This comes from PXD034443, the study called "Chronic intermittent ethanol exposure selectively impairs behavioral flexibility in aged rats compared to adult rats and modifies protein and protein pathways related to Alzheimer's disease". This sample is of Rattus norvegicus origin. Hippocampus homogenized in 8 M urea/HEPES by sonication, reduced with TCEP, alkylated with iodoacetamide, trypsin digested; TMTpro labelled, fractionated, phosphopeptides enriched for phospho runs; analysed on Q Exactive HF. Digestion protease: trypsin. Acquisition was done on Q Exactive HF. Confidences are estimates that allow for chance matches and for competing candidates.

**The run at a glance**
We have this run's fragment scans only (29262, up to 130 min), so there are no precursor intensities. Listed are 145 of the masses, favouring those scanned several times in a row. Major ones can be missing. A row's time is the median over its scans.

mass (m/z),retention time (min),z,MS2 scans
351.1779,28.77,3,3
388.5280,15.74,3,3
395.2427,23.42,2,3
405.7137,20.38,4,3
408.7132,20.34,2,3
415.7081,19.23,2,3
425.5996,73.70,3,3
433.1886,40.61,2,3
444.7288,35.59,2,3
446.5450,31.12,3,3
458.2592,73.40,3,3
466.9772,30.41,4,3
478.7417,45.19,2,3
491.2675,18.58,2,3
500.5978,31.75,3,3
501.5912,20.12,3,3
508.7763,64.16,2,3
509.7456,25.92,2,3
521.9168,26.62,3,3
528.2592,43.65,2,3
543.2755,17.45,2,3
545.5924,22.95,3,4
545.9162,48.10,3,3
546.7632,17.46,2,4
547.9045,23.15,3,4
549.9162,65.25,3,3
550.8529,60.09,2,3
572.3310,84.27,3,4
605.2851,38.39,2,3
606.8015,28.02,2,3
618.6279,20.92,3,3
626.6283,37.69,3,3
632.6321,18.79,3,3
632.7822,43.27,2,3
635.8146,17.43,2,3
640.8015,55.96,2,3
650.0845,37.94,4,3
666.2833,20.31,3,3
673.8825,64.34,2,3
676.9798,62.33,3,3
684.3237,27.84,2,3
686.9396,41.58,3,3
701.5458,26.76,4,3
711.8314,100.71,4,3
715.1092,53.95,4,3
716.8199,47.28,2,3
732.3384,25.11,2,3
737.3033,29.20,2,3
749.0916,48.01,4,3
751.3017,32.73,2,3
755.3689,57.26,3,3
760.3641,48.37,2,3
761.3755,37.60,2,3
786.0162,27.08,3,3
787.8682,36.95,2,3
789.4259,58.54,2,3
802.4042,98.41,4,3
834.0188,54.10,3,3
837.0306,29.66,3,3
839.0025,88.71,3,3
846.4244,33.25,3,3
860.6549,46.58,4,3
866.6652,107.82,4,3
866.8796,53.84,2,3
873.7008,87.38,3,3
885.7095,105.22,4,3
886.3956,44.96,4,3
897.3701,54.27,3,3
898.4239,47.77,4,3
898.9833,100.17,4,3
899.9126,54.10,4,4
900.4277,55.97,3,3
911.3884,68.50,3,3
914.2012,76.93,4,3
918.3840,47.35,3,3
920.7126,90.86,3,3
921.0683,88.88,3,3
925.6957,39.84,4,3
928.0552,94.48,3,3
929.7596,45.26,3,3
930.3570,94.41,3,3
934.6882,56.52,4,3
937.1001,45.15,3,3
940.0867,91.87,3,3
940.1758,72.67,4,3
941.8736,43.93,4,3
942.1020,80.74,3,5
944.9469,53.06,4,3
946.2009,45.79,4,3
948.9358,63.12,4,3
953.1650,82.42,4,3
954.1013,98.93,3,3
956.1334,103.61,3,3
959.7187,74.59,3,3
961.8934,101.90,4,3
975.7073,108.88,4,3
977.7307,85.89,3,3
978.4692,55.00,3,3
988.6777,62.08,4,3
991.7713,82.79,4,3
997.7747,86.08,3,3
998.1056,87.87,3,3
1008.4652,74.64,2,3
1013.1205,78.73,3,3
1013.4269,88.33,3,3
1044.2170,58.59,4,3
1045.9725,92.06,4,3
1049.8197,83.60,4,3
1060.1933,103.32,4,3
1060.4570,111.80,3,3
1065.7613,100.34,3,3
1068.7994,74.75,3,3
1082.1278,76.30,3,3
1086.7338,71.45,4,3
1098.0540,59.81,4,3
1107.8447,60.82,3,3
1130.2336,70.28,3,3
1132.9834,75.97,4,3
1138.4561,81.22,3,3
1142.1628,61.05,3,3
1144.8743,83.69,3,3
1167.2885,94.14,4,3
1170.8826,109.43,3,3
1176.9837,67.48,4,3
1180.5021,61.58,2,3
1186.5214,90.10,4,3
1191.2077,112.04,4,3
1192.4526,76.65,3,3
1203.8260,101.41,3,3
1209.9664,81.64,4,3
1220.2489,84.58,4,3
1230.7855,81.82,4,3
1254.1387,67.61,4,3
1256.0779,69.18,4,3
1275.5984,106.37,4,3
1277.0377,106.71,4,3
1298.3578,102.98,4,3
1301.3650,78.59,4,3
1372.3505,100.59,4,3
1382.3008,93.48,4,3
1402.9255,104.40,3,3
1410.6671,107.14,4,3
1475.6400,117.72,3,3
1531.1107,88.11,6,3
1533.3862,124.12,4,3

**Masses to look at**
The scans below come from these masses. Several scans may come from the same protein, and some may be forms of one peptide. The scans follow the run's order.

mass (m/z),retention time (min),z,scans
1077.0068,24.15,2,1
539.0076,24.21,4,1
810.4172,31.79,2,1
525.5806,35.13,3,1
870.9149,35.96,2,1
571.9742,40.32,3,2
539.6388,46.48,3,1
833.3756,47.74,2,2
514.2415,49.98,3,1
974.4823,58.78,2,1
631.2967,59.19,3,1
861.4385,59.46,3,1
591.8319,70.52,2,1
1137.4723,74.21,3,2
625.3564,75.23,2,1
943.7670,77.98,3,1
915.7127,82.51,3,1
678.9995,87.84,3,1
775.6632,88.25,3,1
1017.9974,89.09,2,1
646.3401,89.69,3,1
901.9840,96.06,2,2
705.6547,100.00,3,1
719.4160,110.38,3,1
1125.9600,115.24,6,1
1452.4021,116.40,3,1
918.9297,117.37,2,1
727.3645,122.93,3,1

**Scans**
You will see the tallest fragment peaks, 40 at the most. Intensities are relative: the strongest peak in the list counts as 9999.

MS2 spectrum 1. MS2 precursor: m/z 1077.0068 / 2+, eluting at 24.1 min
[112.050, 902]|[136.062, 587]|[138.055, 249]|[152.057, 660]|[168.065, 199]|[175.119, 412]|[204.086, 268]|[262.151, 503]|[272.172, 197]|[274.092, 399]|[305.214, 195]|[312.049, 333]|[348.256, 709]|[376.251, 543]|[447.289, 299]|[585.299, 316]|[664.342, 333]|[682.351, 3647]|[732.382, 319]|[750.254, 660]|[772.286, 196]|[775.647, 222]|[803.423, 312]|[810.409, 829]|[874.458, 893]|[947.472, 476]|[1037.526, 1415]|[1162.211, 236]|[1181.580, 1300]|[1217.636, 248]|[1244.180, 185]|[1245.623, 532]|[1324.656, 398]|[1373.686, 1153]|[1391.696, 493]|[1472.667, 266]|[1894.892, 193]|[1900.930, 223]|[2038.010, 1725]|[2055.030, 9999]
Fragment ions:
y1 +R: 175.119
y2 +S: 262.151
y5 +PPE: 585.299
y6 +P: 682.351
y7 +Q: 810.409
y8 +H: 947.472
y10 +PH: 1181.580
b1 +[TMTpro]-A: 376.251
b2 +A: 447.289
y6-H2O: 664.342
b5-H3PO4: 732.382
b6-H3PO4: 803.423
b7-H3PO4: 874.458
b10-H3PO4: 1245.623
b11-H3PO4: 1373.686
a1: 348.256
whole tag: 305.214
Best hit: [TMTpro]-AAS[Phospho]SEAAPHHQPPPESR 55%; else [TMTpro]-AASS[Phospho]EAAPHHQPPPESR 45%

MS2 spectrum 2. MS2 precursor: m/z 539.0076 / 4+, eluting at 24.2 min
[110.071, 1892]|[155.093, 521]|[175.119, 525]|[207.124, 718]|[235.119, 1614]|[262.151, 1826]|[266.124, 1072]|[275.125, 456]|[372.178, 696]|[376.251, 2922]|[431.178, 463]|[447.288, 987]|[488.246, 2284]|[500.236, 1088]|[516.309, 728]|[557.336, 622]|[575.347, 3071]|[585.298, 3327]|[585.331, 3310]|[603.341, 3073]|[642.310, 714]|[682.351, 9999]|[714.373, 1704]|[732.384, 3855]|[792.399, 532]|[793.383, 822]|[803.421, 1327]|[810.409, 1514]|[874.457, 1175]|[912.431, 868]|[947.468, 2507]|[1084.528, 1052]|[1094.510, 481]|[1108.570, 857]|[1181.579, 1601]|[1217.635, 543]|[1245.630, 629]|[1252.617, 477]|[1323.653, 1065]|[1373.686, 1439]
Fragment ions:
y1 +R: 175.119
y2 +S: 262.151
y4 +PE: 488.246
y5 +P: 585.298
y6 +P: 682.351
y7 +Q: 810.409
y8 +H: 947.468
y9 +H: 1084.528
y10 +P: 1181.579
y11 +A: 1252.617
y12 +A: 1323.653
b1 +[TMTpro]-A: 376.251
b2 +A: 447.288
y7-H2O: 792.399
y7-NH3: 793.383
b3-H3PO4: 516.309
b4-H3PO4: 603.341
b5-H3PO4: 732.384
b6-H3PO4: 803.421
b7-H3PO4: 874.457
b9-H3PO4: 1108.570
b10-H3PO4: 1245.630
b11-H3PO4: 1373.686
int PH-CO: 207.124
int PH: 235.119
int HQ: 266.124
int HH: 275.125
int PHH: 372.178
int PHHQ: 500.236
H immonium: 110.071
Best hit: [TMTpro]-AAS[Phospho]SEAAPHHQPPPESR 65%; else [TMTpro]-AASS[Phospho]EAAPHHQPPPESR 30%

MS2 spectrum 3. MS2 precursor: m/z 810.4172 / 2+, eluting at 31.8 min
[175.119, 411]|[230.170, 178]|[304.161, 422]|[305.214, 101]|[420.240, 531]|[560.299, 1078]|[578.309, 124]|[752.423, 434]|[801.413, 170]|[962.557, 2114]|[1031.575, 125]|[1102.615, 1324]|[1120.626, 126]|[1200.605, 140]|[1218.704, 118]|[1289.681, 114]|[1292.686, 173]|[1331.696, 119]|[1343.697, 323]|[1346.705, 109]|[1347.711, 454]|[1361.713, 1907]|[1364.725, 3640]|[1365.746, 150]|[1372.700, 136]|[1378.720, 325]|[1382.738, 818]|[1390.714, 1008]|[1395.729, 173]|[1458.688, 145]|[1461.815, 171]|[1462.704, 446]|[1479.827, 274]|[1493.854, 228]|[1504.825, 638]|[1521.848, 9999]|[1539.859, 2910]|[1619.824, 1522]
Fragment ions:
y1 +R: 175.119
y2 +E: 304.161
y5 +PK[TMTpro]E: 962.557
b1 +[TMTpro]-D: 420.240
y6-H3PO4: 1031.575
y7-H3PO4: 1102.615
b3-H3PO4: 560.299
b6-H3PO4: 1218.704
precursor-H2O^2: 801.413
precursor: 1619.824
whole tag: 305.214
Best hit: [TMTpro]-DAS[Phospho]PK[TMTpro]EER 99%

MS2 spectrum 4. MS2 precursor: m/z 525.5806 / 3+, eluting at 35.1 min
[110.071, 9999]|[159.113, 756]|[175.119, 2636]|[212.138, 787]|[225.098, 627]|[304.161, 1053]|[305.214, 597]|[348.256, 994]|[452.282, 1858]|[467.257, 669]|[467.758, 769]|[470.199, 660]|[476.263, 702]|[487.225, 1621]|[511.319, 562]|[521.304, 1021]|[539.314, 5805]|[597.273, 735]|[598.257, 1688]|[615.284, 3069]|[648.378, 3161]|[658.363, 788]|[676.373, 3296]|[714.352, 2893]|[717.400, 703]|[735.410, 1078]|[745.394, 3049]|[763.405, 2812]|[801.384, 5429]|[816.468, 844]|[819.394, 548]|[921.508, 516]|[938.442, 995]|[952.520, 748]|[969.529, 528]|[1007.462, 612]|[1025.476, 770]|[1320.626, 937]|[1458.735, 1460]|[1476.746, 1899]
Fragment ions:
y1 +R: 175.119
y2 +E: 304.161
b1 +[TMTpro]-F: 452.282
b2 +S: 539.314
b3 +H: 676.373
b4 +S: 763.405
y4-H3PO4: 487.225
y5-H3PO4: 615.284
y6-H3PO4: 714.352
y7-H3PO4: 801.384
y8-H3PO4: 938.442
y9-H3PO4: 1025.476
b2-H2O: 521.304
b3-H2O: 658.363
b4-H2O: 745.394
a2: 511.319
a3: 648.378
a4: 735.410
int SH: 225.098
H immonium: 110.071
whole tag: 305.214
Best hit: [TMTpro]-FSHSVQNS[Phospho]ER 99%

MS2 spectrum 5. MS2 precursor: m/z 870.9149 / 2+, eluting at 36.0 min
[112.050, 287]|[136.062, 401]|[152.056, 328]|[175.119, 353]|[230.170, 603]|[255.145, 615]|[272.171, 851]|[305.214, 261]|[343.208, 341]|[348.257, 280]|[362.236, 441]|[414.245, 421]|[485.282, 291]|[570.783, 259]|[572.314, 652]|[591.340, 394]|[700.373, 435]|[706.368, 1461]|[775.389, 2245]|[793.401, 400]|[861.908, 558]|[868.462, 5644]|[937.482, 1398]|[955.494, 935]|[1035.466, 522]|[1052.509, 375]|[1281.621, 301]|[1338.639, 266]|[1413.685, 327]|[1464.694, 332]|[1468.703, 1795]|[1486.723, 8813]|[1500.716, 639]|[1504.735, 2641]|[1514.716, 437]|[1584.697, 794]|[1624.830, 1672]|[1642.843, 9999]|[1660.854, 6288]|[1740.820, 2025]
Fragment ions:
y1 +R: 175.119
y2 +P: 272.171
y3 +A: 343.208
y4 +A: 414.245
y5 +A: 485.282
y6 +S: 572.314
y7 +Q: 700.373
y9 +PA: 868.462
y10 +S[Phospho]: 1035.466
b1 +[TMTpro]-G: 362.236
b3 +TQ: 591.340
b4 +D: 706.368
y2-NH3: 255.145
y10-H3PO4: 937.482
y11-H3PO4: 1052.509
y13-H3PO4: 1281.621
b5-H3PO4: 775.389
precursor-H2O^2: 861.908
precursor: 1740.820
whole tag: 305.214
Best hit: [TMTpro]-GTQDS[Phospho]PAQSAAAPR 99%

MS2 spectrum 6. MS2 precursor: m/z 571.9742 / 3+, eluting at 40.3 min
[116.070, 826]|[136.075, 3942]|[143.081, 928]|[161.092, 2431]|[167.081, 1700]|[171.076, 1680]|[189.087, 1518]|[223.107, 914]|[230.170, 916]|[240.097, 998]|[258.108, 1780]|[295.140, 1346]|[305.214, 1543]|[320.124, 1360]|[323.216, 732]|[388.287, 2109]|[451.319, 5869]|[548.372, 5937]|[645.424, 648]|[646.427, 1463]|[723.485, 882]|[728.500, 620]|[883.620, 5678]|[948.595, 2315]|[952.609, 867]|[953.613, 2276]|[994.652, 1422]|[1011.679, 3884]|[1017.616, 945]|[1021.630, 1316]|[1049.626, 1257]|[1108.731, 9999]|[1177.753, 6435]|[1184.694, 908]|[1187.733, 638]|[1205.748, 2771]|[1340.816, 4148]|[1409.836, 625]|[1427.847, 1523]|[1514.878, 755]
Fragment ions: no assignments
Best hit: no reliable match

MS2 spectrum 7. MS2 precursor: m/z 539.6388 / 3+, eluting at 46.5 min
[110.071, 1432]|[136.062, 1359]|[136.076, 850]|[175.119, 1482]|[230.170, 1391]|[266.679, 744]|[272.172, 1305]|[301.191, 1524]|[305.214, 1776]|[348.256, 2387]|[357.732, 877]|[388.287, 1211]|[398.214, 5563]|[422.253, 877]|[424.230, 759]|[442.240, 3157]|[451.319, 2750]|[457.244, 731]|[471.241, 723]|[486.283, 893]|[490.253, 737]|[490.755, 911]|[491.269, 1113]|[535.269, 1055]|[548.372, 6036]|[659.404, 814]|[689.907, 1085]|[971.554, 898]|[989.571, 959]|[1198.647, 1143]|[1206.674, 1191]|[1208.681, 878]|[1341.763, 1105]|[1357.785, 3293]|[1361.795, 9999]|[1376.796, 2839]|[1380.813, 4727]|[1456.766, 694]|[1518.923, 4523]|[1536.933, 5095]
Fragment ions:
y1 +K[TMTpro]: 451.319
y2 +P: 548.372
b2^2 +[TMTpro]-AR: 266.679
b5^2 +S[Phospho]LE: 471.241
b6^2 +Q: 535.269
y3-NH3: 659.404
b3-H3PO4^2: 301.191
b4-H3PO4^2: 357.732
b5-H3PO4^2: 422.253
b6-H3PO4: 971.554
b6-H3PO4^2: 486.283
a1: 348.256
whole tag: 305.214
Best hit: [TMTpro]-ARS[Phospho]LEQPK[TMTpro] 99%

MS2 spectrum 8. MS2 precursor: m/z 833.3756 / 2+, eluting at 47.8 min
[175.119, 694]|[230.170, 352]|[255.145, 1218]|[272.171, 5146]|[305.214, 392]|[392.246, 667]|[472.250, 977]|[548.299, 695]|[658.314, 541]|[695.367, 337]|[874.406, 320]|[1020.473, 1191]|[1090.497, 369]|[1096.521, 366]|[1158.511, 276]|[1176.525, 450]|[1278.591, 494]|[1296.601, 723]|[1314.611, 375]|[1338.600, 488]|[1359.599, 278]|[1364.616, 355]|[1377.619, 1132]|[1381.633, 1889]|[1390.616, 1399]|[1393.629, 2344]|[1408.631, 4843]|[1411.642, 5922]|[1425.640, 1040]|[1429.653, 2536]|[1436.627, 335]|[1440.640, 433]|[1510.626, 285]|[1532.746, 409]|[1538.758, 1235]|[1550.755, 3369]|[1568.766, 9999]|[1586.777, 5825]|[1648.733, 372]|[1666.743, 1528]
Fragment ions:
y1 +R: 175.119
y2 +P: 272.171
y4 +AE: 472.250
y6 +GE: 658.314
y9 +FSQ: 1020.473
b1 +[TMTpro]-S: 392.246
y2-NH3: 255.145
y11-H3PO4: 1176.525
b3-H3PO4: 548.299
b4-H3PO4: 695.367
b8-H3PO4: 1096.521
b10-H3PO4: 1296.601
whole tag: 305.214
Best hit: [TMTpro]-SSS[Phospho]FSQGEAEPR 70%; else [TMTpro]-SS[Phospho]SFSQGEAEPR 30%

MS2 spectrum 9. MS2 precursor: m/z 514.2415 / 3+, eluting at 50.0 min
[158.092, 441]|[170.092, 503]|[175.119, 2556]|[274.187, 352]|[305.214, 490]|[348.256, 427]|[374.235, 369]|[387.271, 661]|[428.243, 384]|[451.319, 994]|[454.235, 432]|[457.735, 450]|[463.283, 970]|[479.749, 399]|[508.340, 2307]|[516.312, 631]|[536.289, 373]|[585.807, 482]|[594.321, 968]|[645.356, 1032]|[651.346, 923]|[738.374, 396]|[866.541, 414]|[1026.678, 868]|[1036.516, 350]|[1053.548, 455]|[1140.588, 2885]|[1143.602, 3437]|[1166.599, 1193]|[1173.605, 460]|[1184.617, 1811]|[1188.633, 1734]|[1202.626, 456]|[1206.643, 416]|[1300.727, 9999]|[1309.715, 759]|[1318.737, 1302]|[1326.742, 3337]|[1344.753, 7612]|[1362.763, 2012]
Fragment ions:
y1 +R: 175.119
y2 +V: 274.187
y3 +L: 387.271
y4 +E: 516.312
y5 +E: 645.356
y1-NH3: 158.092
whole tag: 305.214
Best hit: [TMTpro]-S[Phospho]TS[Phospho]REELVR 50%; else [TMTpro]-S[Phospho]T[Phospho]SREELVR 25%; else [TMTpro]-ST[Phospho]S[Phospho]REELVR 10%

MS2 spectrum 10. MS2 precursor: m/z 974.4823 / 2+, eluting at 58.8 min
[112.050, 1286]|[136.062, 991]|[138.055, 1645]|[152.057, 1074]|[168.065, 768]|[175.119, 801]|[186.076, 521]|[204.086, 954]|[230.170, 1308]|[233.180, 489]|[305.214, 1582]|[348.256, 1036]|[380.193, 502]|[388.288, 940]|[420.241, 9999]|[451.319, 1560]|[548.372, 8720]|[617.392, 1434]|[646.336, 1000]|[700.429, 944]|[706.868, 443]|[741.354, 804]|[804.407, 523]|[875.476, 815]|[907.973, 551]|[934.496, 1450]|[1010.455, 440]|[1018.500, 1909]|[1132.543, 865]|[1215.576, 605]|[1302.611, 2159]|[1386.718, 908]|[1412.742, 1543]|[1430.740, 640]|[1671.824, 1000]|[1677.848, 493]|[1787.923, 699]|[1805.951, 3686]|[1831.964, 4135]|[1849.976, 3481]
Fragment ions:
y1 +K[TMTpro]: 451.319
y2 +P: 548.372
b1 +[TMTpro]-D: 420.241
b3 +PE: 646.336
b5 +TG: 804.407
b7 +VD: 1018.500
b8 +N: 1132.543
y3-H3PO4: 617.392
y11-H3PO4: 1430.740
b9-H2O: 1215.576
whole tag: 305.214
Best hit: [TMTpro]-DPETGVDNTS[Phospho]PK[TMTpro] 95%

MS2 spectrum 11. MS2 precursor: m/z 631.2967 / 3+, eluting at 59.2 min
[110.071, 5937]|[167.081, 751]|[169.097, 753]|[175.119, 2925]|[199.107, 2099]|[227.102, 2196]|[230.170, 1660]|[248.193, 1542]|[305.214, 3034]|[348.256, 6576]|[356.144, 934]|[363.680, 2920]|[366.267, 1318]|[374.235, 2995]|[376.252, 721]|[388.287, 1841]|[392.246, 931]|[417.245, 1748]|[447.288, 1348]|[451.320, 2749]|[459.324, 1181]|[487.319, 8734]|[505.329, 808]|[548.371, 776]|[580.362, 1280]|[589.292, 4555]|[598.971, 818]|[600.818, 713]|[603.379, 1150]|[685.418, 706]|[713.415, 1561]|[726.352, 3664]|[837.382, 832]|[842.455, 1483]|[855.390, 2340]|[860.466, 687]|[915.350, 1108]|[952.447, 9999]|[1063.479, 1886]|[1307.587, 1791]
Fragment ions:
y1 +R: 175.119
y3 +LE: 417.245
y5 +GD: 589.292
y6 +H: 726.352
y6^2: 363.680
y7 +E: 855.390
y8 +P: 952.447
y11 +PEE: 1307.587
y7-H2O: 837.382
y9-H2O: 1063.479
b2-H3PO4: 487.319
b4-H3PO4: 713.415
b5-H3PO4: 842.455
int PE-CO: 199.107
int PE: 227.102
int PEE: 356.144
H immonium: 110.071
whole tag: 305.214
Best hit: [TMTpro]-S[Phospho]IPEEPEHGDLER 99%

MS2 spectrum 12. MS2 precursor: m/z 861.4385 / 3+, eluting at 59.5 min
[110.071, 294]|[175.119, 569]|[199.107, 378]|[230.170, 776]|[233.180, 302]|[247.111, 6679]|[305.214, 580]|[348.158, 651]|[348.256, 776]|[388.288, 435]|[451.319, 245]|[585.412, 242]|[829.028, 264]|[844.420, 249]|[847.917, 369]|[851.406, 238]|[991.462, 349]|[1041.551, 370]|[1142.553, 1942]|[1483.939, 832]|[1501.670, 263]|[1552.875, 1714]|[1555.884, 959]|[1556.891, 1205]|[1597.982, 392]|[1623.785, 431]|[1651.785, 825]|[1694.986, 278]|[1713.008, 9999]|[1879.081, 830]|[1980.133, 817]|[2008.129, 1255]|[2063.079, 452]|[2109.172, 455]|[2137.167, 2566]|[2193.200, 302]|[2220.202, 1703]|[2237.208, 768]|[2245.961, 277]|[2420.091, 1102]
Fragment ions:
y2 +PM: 247.111
y3 +T: 348.158
b2^2 +[TMTpro]-K[TMTpro]K[TMTpro]: 585.412
b5 +GQE: 1483.939
b7 +GG: 1597.982
b8 +D: 1713.008
b8-H2O: 1694.986
b10-H3PO4: 1879.081
b11-H3PO4: 2008.129
b12-H3PO4: 2137.167
int TP: 199.107
whole tag: 305.214
Best hit: [TMTpro]-K[TMTpro]K[TMTpro]GQEGGDPS[Phospho]EETPM 99%

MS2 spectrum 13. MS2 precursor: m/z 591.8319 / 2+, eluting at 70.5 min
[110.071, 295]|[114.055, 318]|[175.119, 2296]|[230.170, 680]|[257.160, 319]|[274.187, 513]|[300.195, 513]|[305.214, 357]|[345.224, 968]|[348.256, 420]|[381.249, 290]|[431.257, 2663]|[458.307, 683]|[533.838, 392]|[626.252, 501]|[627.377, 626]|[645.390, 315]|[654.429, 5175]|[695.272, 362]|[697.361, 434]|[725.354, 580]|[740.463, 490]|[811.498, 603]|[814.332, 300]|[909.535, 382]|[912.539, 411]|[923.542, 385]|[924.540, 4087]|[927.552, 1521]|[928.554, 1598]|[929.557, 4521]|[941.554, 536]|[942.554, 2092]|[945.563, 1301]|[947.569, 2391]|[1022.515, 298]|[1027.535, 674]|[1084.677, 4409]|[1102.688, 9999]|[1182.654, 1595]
Fragment ions:
y1 +R: 175.119
y2 +V: 274.187
y3 +A: 345.224
y4 +L: 458.307
y6 +PV: 654.429
b4: 725.354
y2-NH3: 257.160
b2-H3PO4: 431.257
b4-H3PO4: 627.377
b5-H3PO4: 740.463
b6-H3PO4: 811.498
a4: 697.361
precursor: 1182.654
int PVLA: 381.249
whole tag: 305.214
Best hit: [TMTpro]-GS[Phospho]PVLAVR 99%

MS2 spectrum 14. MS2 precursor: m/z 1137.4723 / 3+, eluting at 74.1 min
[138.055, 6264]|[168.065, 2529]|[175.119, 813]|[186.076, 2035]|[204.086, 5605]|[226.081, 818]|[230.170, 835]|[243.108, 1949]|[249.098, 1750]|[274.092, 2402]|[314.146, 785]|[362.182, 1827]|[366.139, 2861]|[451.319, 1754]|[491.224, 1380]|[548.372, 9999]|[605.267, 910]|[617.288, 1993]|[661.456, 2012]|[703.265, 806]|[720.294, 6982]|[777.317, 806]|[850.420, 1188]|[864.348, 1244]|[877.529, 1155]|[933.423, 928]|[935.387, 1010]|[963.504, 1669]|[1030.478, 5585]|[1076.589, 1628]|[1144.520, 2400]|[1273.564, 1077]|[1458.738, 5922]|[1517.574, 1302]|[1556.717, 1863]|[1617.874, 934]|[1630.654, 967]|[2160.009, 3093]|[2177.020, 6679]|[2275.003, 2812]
Fragment ions:
y1 +R: 175.119
y5: 617.288
y6 +C[Carbamidomethyl]: 777.317
y7 +S: 864.348
y8 +A: 935.387
b5: 850.420
b6 +L: 963.504
b7 +I: 1076.589
Best hit: [TMTpro]-ESQSNLIADGDGSEVS[Phospho]DEEEASC[Carbamidomethyl]PSEER 50%; else [TMTpro]-ESQSNLIADGDGS[Phospho]EVSDEEEASC[Carbamidomethyl]PSEER 40%

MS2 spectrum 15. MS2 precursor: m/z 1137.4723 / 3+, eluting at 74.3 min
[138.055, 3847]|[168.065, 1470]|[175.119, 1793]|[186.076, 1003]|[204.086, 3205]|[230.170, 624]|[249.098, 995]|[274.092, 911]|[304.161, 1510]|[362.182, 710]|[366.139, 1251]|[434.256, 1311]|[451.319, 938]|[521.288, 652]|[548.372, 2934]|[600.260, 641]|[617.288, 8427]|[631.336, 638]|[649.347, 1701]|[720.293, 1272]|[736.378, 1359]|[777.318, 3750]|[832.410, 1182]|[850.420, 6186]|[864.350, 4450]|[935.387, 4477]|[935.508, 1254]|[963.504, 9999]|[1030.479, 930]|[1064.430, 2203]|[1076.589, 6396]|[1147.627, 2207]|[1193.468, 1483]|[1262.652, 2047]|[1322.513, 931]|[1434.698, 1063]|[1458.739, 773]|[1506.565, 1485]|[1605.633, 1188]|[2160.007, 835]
Fragment ions:
y1 +R: 175.119
y2 +E: 304.161
y5 +PSE: 617.288
y6 +C[Carbamidomethyl]: 777.318
y7 +S: 864.350
y8 +A: 935.387
y9 +E: 1064.430
y10 +E: 1193.468
y11 +E: 1322.513
b1 +[TMTpro]-E: 434.256
b2 +S: 521.288
b3 +Q: 649.347
b4 +S: 736.378
b5 +N: 850.420
b6 +L: 963.504
b7 +I: 1076.589
b8 +A: 1147.627
b9 +D: 1262.652
b11 +GD: 1434.698
y5-NH3: 600.260
y13-H3PO4: 1506.565
y14-H3PO4: 1605.633
b3-H2O: 631.336
b5-H2O: 832.410
a6: 935.508
Best hit: [TMTpro]-ESQSNLIADGDGSEVS[Phospho]DEEEASC[Carbamidomethyl]PSEER 95%

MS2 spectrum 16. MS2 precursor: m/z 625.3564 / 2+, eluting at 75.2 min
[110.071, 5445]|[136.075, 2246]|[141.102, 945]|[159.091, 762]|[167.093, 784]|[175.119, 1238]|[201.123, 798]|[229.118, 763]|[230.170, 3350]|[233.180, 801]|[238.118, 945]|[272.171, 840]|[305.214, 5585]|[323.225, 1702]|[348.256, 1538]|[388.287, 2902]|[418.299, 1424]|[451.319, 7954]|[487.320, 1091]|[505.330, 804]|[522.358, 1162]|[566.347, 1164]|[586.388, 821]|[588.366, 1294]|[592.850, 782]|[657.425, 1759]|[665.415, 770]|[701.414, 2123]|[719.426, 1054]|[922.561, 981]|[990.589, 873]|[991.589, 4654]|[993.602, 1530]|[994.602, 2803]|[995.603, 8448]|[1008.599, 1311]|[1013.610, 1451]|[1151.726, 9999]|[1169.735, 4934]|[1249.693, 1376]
Fragment ions: no assignments
Best hit: unidentified

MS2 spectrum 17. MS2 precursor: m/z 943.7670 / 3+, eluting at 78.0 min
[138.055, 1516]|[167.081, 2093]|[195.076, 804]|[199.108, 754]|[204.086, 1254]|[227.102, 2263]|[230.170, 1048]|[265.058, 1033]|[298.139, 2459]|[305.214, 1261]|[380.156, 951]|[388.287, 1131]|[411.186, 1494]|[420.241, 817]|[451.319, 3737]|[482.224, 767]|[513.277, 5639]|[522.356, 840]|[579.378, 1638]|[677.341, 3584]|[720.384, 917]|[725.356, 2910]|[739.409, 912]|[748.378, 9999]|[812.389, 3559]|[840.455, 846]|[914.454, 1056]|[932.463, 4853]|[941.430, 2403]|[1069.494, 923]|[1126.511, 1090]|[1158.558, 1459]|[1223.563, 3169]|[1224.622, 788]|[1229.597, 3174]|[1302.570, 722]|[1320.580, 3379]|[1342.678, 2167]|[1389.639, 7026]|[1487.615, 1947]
Fragment ions:
y5: 513.277
y7 +PD: 725.356
y8 +S: 812.389
y9 +E: 941.430
y10 +Q: 1069.494
y11 +G: 1126.511
y12 +P: 1223.563
y14 +PS[Phospho]: 1487.615
b1 +[TMTpro]-D: 420.241
b3 +QE: 677.341
b4 +A: 748.378
b6 +PS: 932.463
b8 +PE: 1158.558
b9 +A: 1229.597
b10 +L: 1342.678
y14-H3PO4: 1389.639
b6-H2O: 914.454
a4: 720.384
int PE-CO: 199.108
int PE: 227.102
int PS[Phospho]: 265.058
int EAP: 298.139
int PSPE: 411.186
int PSPEA: 482.224
whole tag: 305.214
Best hit: [TMTpro]-DQEAPSPEALPS[Phospho]PGQESPDGPSPR 99%

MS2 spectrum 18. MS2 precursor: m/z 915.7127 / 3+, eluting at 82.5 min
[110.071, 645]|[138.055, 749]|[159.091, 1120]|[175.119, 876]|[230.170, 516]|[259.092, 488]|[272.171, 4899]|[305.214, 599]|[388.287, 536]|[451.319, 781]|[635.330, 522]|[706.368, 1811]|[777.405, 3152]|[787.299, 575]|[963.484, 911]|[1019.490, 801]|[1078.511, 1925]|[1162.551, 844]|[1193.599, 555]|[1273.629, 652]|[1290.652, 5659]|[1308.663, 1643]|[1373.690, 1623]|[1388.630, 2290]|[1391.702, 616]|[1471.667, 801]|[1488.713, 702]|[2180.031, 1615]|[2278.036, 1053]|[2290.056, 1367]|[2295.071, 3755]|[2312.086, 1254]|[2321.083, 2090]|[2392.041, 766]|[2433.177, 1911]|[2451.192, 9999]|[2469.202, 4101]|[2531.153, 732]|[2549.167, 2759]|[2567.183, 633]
Fragment ions:
y1 +R: 175.119
y2 +P: 272.171
b4: 635.330
b5 +A: 706.368
b6 +A: 777.405
b7 +W: 963.484
b8 +D: 1078.511
y12-H3PO4: 1388.630
W immonium: 159.091
whole tag: 305.214
Best hit: [TMTpro]-SEGGAAWDT[Phospho]PGAS[Phospho]QEELRS[Phospho]PR 85%

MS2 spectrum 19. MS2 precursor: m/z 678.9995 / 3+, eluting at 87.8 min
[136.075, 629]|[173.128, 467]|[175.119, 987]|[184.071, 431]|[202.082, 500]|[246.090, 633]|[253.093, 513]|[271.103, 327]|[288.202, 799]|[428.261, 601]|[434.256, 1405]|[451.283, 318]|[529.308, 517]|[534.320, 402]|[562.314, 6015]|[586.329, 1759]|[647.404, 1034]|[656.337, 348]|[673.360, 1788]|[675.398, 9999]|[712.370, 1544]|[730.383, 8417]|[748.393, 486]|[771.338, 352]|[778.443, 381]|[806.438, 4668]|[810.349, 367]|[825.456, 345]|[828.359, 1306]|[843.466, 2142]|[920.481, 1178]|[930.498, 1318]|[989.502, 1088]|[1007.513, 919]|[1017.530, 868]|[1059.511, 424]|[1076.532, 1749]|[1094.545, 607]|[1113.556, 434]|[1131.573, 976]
Fragment ions:
y1 +R: 175.119
y2 +L: 288.202
y7: 771.338
y8 +G: 828.359
b1 +[TMTpro]-E: 434.256
b2 +Q: 562.314
b3 +L: 675.398
b4 +M: 806.438
b5 +N: 920.481
b6 +S: 1007.513
b7 +S: 1094.545
y4-H3PO4: 428.261
y5-H3PO4: 529.308
y6-H3PO4: 586.329
y7-H3PO4: 673.360
y8-H3PO4: 730.383
y8-H2O: 810.349
y9-H3PO4: 843.466
y10-H3PO4: 930.498
y11-H3PO4: 1017.530
y12-H3PO4: 1131.573
b6-H2O: 989.502
b7-H2O: 1076.532
a2: 534.320
a3: 647.404
a4: 778.443
int NS-H2O: 184.071
int NS: 202.082
int MN: 246.090
Best hit: [TMTpro]-EQLMNSSLGSGTAS[Phospho]LR 90%; else [TMTpro]-EQLMNSSLGSGT[Phospho]ASLR 5%

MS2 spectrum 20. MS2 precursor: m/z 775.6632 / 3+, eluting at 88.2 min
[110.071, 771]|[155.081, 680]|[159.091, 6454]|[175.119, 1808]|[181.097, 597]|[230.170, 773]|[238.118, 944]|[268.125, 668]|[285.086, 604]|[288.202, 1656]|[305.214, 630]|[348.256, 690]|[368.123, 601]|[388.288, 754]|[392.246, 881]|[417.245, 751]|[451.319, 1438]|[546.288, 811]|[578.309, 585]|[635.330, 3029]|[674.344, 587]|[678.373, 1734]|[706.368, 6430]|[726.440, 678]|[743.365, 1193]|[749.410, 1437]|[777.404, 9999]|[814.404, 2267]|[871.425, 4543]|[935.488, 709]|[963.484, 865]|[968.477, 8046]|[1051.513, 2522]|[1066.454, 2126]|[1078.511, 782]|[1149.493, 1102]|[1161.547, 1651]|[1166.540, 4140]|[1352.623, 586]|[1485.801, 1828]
Against scan 18, this peptide measures about 420.15 Da lighter. The peaks in common include that scan's b4, b5, b6, b7, b8 and y1.
Fragment ions:
y1 +R: 175.119
y2 +L: 288.202
y3 +E: 417.245
y4 +E: 546.288
y5 +Q: 674.344
y9: 1066.454
b1 +[TMTpro]-S: 392.246
b3 +EG: 578.309
b4 +G: 635.330
b5 +A: 706.368
b6 +A: 777.404
b7 +W: 963.484
b8 +D: 1078.511
y6-H3PO4: 743.365
y7-H3PO4: 814.404
y8-H3PO4: 871.425
y9-H3PO4: 968.477
y10-H3PO4: 1149.493
b9-H3PO4: 1161.547
a5: 678.373
a6: 749.410
a7: 935.488
int PG: 155.081
W immonium: 159.091
whole tag: 305.214
Best hit: [TMTpro]-SEGGAAWDT[Phospho]PGAS[Phospho]QEELR 99%

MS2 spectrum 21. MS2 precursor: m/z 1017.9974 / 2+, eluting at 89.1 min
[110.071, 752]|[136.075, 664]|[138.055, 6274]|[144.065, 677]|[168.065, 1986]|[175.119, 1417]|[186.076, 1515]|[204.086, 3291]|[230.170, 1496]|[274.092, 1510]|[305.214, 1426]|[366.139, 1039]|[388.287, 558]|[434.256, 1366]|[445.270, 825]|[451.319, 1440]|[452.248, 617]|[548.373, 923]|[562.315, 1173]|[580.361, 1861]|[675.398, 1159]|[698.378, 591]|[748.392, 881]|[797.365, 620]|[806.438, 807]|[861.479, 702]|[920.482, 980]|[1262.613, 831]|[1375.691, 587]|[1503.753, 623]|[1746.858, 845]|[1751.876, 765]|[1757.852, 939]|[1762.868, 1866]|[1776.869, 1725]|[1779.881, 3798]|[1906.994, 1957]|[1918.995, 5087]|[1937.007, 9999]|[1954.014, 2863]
Same neutral mass as scan 19, at another charge. A modification may sit on another residue here, which would move the fragments between the two sites. Recurring here: scan 19's b1, b2, b3, b4, b5 and y1.
Fragment ions:
y1 +R: 175.119
y8: 748.392
y9 +L: 861.479
b1 +[TMTpro]-E: 434.256
b2 +Q: 562.315
b3 +L: 675.398
b4 +M: 806.438
b5 +N: 920.482
y13-H3PO4: 1262.613
y14-H3PO4: 1375.691
y15-H3PO4: 1503.753
whole tag: 305.214
Best hit: [TMTpro]-EQLMNS[Phospho]SLGSGTASLR 55%; else [TMTpro]-EQLMNSS[Phospho]LGSGTASLR 45%

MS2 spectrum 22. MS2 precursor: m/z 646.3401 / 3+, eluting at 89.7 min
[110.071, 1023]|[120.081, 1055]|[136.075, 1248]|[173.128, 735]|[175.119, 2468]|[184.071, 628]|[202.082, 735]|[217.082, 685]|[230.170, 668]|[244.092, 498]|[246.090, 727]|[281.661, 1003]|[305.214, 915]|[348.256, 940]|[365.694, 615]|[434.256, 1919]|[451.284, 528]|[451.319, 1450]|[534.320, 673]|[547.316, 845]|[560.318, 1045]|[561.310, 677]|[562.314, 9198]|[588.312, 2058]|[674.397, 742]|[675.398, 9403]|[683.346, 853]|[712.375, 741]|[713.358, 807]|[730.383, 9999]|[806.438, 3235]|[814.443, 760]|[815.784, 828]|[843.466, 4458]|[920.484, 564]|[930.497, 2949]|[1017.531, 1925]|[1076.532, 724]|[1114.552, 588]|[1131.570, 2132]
Compared with scan 19, this peptide measures about 97.98 Da lighter. Recurring here: that scan's b1, b2, b3, b4, b5 and y1. Moved by the same mass: scan 19's y8 to 730.383.
Fragment ions:
y1 +R: 175.119
y5: 547.316
y8 +GS[Dehydrated]G: 730.383
y8^2: 365.694
y9 +L: 843.466
y10 +S: 930.497
y11 +S: 1017.531
y12 +N: 1131.570
b1 +[TMTpro]-E: 434.256
b2 +Q: 562.314
b3 +L: 675.398
b4 +M: 806.438
b5 +N: 920.484
y8-H2O: 712.375
y8-NH3: 713.358
y12-NH3: 1114.552
b7-H2O: 1076.532
a2: 534.320
int GS[Dehydrated]G: 184.071
int NS: 202.082
int MN: 246.090
whole tag: 305.214
Best hit: [TMTpro]-EQLMNSSLGS[Dehydrated]GTASLR 75%; else [TMTpro]-EQLMNSSLGSGTAS[Dehydrated]LR 5%

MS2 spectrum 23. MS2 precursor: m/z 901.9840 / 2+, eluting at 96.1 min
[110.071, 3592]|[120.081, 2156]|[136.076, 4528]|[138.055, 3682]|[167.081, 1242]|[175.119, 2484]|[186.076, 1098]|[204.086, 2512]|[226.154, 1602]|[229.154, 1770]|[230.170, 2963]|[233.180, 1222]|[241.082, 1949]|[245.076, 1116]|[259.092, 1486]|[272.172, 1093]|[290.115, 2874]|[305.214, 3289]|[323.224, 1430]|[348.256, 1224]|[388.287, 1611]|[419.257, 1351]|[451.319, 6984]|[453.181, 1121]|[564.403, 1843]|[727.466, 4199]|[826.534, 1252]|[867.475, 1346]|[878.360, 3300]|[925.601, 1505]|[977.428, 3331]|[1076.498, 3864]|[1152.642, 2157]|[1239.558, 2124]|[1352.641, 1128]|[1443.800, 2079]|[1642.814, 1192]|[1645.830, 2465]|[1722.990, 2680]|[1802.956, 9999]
Fragment ions:
y1 +K[TMTpro]: 451.319
y2 +L: 564.403
y3 +Y: 727.466
y4 +V: 826.534
y5 +V: 925.601
b1 +[TMTpro]-N: 419.257
b4 +TY[Phospho]D: 878.360
b5 +V: 977.428
b6 +V: 1076.498
b7 +Y: 1239.558
b8 +L: 1352.641
precursor: 1802.956
Y immonium: 136.076
whole tag: 305.214
Best hit: [TMTpro]-NTY[Phospho]DVVYLK[TMTpro] 99%

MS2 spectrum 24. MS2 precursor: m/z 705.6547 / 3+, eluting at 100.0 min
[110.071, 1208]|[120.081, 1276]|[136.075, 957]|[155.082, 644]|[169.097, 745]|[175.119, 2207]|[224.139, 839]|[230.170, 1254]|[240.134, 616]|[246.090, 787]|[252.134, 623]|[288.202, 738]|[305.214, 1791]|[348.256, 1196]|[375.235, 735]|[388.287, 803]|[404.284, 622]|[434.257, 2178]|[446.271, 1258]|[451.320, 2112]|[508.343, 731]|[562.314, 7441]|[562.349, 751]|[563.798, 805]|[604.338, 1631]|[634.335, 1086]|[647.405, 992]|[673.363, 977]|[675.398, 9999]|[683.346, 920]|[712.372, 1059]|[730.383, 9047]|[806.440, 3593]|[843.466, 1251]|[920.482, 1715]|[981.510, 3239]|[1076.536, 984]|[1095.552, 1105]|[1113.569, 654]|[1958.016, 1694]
Against scan 19, this peptide measures about 79.97 Da heavier. Recurring here: that scan's b1, b2, b3, b4, b5, y1 and y2.
Fragment ions:
y1 +R: 175.119
y2 +L: 288.202
y3 +S: 375.235
y4 +A: 446.271
y6 +GT: 604.338
b1 +[TMTpro]-E: 434.257
b2 +Q: 562.314
b3 +L: 675.398
b4 +M: 806.440
b5 +N: 920.482
y7-H3PO4: 673.363
y8-H3PO4: 730.383
y9-H3PO4: 843.466
b7-H3PO4: 1076.536
a3: 647.405
int MN: 246.090
whole tag: 305.214
Best hit: [TMTpro]-EQLMNSS[Phospho]LGS[Phospho]GTASLR 60%; else [TMTpro]-EQLMNS[Phospho]SLGS[Phospho]GTASLR 40%

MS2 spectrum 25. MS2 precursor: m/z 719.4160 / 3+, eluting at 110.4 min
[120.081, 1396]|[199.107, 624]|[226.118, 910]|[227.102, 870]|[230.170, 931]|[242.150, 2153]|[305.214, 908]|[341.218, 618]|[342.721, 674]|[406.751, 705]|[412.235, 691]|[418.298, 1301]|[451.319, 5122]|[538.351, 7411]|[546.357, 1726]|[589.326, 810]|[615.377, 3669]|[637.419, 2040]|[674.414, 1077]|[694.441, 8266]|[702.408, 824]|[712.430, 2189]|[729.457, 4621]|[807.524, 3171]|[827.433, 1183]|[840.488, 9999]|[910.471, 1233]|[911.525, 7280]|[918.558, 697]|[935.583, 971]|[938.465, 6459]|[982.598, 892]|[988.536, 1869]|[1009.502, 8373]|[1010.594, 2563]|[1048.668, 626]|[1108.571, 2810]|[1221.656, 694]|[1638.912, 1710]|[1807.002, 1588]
Fragment ions:
y1 +K[TMTpro]: 451.319
y2 +S: 538.351
y3 +V: 637.419
y4 +G: 694.441
y5 +L: 807.524
y6 +Q: 935.583
y7 +L: 1048.668
b1 +[TMTpro]-L: 418.298
b2 +Q: 546.357
b5 +S[Phospho]PQ: 938.465
b6 +A: 1009.502
b7 +V: 1108.571
b8 +L: 1221.656
y6-NH3: 918.558
b3-H3PO4: 615.377
b4-H3PO4: 712.430
b5-H3PO4: 840.488
b6-H3PO4: 911.525
b7-H3PO4: 1010.594
a5: 910.471
int PQ: 226.118
int LQ: 242.150
int VLQ: 341.218
whole tag: 305.214
Best hit: [TMTpro]-LQS[Phospho]PQAVLQLGVSK[TMTpro] 99%

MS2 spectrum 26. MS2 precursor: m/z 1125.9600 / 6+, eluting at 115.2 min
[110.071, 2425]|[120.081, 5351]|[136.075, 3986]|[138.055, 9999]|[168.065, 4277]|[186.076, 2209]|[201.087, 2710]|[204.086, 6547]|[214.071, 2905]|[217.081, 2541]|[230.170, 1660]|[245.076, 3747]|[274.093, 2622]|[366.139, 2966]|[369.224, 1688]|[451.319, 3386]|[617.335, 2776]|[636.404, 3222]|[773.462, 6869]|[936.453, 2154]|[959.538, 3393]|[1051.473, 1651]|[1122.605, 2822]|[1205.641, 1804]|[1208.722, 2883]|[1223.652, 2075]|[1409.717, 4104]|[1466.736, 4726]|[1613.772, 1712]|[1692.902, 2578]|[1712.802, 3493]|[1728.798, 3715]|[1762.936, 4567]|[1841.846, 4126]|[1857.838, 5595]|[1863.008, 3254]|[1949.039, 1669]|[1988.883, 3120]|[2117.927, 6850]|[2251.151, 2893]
Fragment ions: no assignments
Best hit: unidentified

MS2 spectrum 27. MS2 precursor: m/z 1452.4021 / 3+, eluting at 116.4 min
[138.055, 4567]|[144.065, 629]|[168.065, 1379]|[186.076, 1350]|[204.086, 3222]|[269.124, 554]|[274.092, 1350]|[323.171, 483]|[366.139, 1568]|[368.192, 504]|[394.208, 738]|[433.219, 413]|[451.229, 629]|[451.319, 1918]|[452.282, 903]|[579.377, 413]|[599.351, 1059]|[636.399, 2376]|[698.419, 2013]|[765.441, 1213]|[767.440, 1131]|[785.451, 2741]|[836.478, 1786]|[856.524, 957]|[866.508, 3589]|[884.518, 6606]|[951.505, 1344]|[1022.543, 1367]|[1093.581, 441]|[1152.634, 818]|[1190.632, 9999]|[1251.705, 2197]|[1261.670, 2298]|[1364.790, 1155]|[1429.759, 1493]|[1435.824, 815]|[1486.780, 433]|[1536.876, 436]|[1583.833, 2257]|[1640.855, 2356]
Fragment ions:
y1 +K[TMTpro]: 451.319
y2 +Q: 579.377
y3 +G: 636.399
y4 +E: 765.441
y5 +A: 836.478
y6 +D: 951.505
y7 +A: 1022.543
y8 +A: 1093.581
y9 +P: 1190.632
y10 +A: 1261.670
y12 +PA: 1429.759
y13 +G: 1486.780
y14 +P: 1583.833
y15 +G: 1640.855
b1 +[TMTpro]-F: 452.282
b2 +F: 599.351
b3 +V: 698.419
b4 +S: 785.451
b5 +V: 884.518
b8 +PGN: 1152.634
b9 +V: 1251.705
b10 +L: 1364.790
b11 +A: 1435.824
b12 +T: 1536.876
b4-H2O: 767.440
b5-H2O: 866.508
a5: 856.524
int PGN: 269.124
int PGPA: 323.171
int VPGN: 368.192
int PGPAA: 394.208
Best hit: [TMTpro]-FFVSVPGNVLATLNGSVLDS[Phospho]PSEGPGPAAPAADAEGQK[TMTpro] 70%; else [TMTpro]-FFVSVPGNVLATLNGS[Phospho]VLDSPSEGPGPAAPAADAEGQK[TMTpro] 15%; else [TMTpro]-FFVSVPGNVLATLNGSVLDSPS[Phospho]EGPGPAAPAADAEGQK[TMTpro] 10%

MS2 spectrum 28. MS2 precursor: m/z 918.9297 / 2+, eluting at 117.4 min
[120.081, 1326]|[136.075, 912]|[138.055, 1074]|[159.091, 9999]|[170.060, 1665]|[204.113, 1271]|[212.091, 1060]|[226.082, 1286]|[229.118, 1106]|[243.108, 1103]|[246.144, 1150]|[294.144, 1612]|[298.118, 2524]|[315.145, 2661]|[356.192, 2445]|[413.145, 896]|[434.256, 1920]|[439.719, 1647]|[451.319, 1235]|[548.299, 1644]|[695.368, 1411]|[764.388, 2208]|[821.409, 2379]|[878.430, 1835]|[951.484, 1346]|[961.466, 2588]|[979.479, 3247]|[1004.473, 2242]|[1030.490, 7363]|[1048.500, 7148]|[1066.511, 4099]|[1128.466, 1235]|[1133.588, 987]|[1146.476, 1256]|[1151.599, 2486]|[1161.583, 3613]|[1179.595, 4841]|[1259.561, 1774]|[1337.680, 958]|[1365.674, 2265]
Fragment ions:
y2 +NI: 246.144
b1 +[TMTpro]-E: 434.256
b2 +N: 548.299
b3 +F: 695.368
y2-NH3: 229.118
y3-H2O: 356.192
b4-H3PO4: 764.388
b5-H3PO4: 821.409
b6-H3PO4: 878.430
b7-H3PO4: 979.479
b8-H3PO4: 1066.511
b8-H2O: 1146.476
b9-H3PO4: 1179.595
b9-H2O: 1259.561
b10-H3PO4: 1365.674
int QN: 243.108
int WQ: 315.145
F immonium: 120.081
W immonium: 159.091
Best hit: [TMTpro]-ENFS[Phospho]GGTSLWQNI 99%

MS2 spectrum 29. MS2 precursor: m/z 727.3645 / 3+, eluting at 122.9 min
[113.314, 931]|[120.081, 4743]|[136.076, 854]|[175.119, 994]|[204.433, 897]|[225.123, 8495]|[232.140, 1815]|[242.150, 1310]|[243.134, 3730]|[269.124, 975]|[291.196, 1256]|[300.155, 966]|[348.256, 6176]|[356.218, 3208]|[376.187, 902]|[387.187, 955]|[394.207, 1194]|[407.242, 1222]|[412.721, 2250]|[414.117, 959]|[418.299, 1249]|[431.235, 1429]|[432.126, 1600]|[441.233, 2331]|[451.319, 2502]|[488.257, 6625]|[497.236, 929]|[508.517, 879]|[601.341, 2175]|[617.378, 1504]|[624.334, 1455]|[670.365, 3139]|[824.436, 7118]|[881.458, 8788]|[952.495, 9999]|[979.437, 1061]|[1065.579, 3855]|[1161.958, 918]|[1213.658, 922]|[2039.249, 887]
Fragment ions:
y1 +R: 175.119
y2 +G: 232.140
y5 +GAA: 431.235
y6 +G: 488.257
y7 +L: 601.341
y11: 979.437
b2 +[Acetyl]-SL: 243.134
b3 +L: 356.218
y8-H3PO4: 670.365
y10-H3PO4: 824.436
y10-H3PO4^2: 412.721
y11-H3PO4: 881.458
y11-H3PO4^2: 441.233
y12-H3PO4: 952.495
y13-H3PO4: 1065.579
b2-H2O: 225.123
b6-H2O: 624.334
int LQ: 242.150
int ALD: 300.155
int LDF: 376.187
int SALD: 387.187
F immonium: 120.081
Best hit: [Acetyl]-SLLQSALDFLAGPGS[Phospho]LGGAAGR 99%

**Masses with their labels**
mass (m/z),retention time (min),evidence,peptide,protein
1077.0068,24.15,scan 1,[TMTpro]-AAS[Phospho]SEAAPHHQPPPESR (site uncertain),Speg
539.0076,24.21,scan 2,[TMTpro]-AAS[Phospho]SEAAPHHQPPPESR (site uncertain),Speg
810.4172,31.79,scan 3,[TMTpro]-DAS[Phospho]PK[TMTpro]EER,Ddx23
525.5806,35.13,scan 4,[TMTpro]-FSHSVQNS[Phospho]ER,Avl9
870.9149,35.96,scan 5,[TMTpro]-GTQDS[Phospho]PAQSAAAPR,Speg
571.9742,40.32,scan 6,no label,-
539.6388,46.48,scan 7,[TMTpro]-ARS[Phospho]LEQPK[TMTpro],Speg
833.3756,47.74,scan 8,[TMTpro]-SSS[Phospho]FSQGEAEPR (site uncertain),Speg
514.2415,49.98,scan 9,[TMTpro]-S[Phospho]TS[Phospho]REELVR (site uncertain),Speg
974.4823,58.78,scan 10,[TMTpro]-DPETGVDNTS[Phospho]PK[TMTpro],Gak
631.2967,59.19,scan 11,[TMTpro]-S[Phospho]IPEEPEHGDLER,Speg
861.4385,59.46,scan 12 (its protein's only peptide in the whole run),[TMTpro]-K[TMTpro]K[TMTpro]GQEGGDPS[Phospho]EETPM,P2ry12 (rests on one peptide)
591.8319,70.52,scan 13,[TMTpro]-GS[Phospho]PVLAVR,Speg
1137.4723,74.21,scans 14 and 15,[TMTpro]-ESQSNLIADGDGSEVS[Phospho]DEEEASC[Carbamidomethyl]PSEER,Gak
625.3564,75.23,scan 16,no label,-
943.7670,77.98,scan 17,[TMTpro]-DQEAPSPEALPS[Phospho]PGQESPDGPSPR,Speg
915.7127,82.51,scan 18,[TMTpro]-SEGGAAWDT[Phospho]PGAS[Phospho]QEELRS[Phospho]PR,Speg
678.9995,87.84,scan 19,[TMTpro]-EQLMNSSLGSGTAS[Phospho]LR (site uncertain),Dlg4
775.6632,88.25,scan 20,[TMTpro]-SEGGAAWDT[Phospho]PGAS[Phospho]QEELR,Speg
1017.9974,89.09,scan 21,[TMTpro]-EQLMNS[Phospho]SLGSGTASLR (site uncertain),Dlg4
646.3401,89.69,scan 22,[TMTpro]-EQLMNSSLGS[Dehydrated]GTASLR (site uncertain),Dlg4
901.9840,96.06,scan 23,[TMTpro]-NTY[Phospho]DVVYLK[TMTpro],Dlg4
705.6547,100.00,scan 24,[TMTpro]-EQLMNSS[Phospho]LGS[Phospho]GTASLR (site uncertain),Dlg4
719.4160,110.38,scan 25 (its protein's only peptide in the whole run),[TMTpro]-LQS[Phospho]PQAVLQLGVSK[TMTpro],Commd10 (rests on one peptide)
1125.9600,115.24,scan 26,no label,-
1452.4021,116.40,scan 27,[TMTpro]-FFVSVPGNVLATLNGSVLDS[Phospho]PSEGPGPAAPAADAEGQK[TMTpro] (site uncertain),Mapk8ip3
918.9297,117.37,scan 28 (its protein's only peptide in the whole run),[TMTpro]-ENFS[Phospho]GGTSLWQNI,Camk2d (rests on one peptide)
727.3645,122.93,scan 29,[Acetyl]-SLLQSALDFLAGPGS[Phospho]LGGAAGR,Gak

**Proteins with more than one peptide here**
- Scans 1, 2, 5, 7, 8, 9, 11, 13, 17, 18 and 20: 10 peptides of Striated muscle-specific serine/threonine-protein kinase (Speg, Q63638). These scans cover residues 437-465, 509-517, 1177-1189, 1988-2011, 2112-2128, 2133-2144, 2447-2454 and 2770-2783 of its 3259 residues.
- Scans 10, 14, 15 and 29: 3 peptides of Cyclin-G-associated kinase (Gak, P97874). These scans cover residues 2-23 and 800-839 of its 1305 residues.
- Scans 19, 21, 22, 23 and 24: 2 peptides of Disks large homolog 4 (Dlg4, P31016). These scans cover residues 234-242 and 409-424 of its 724 residues.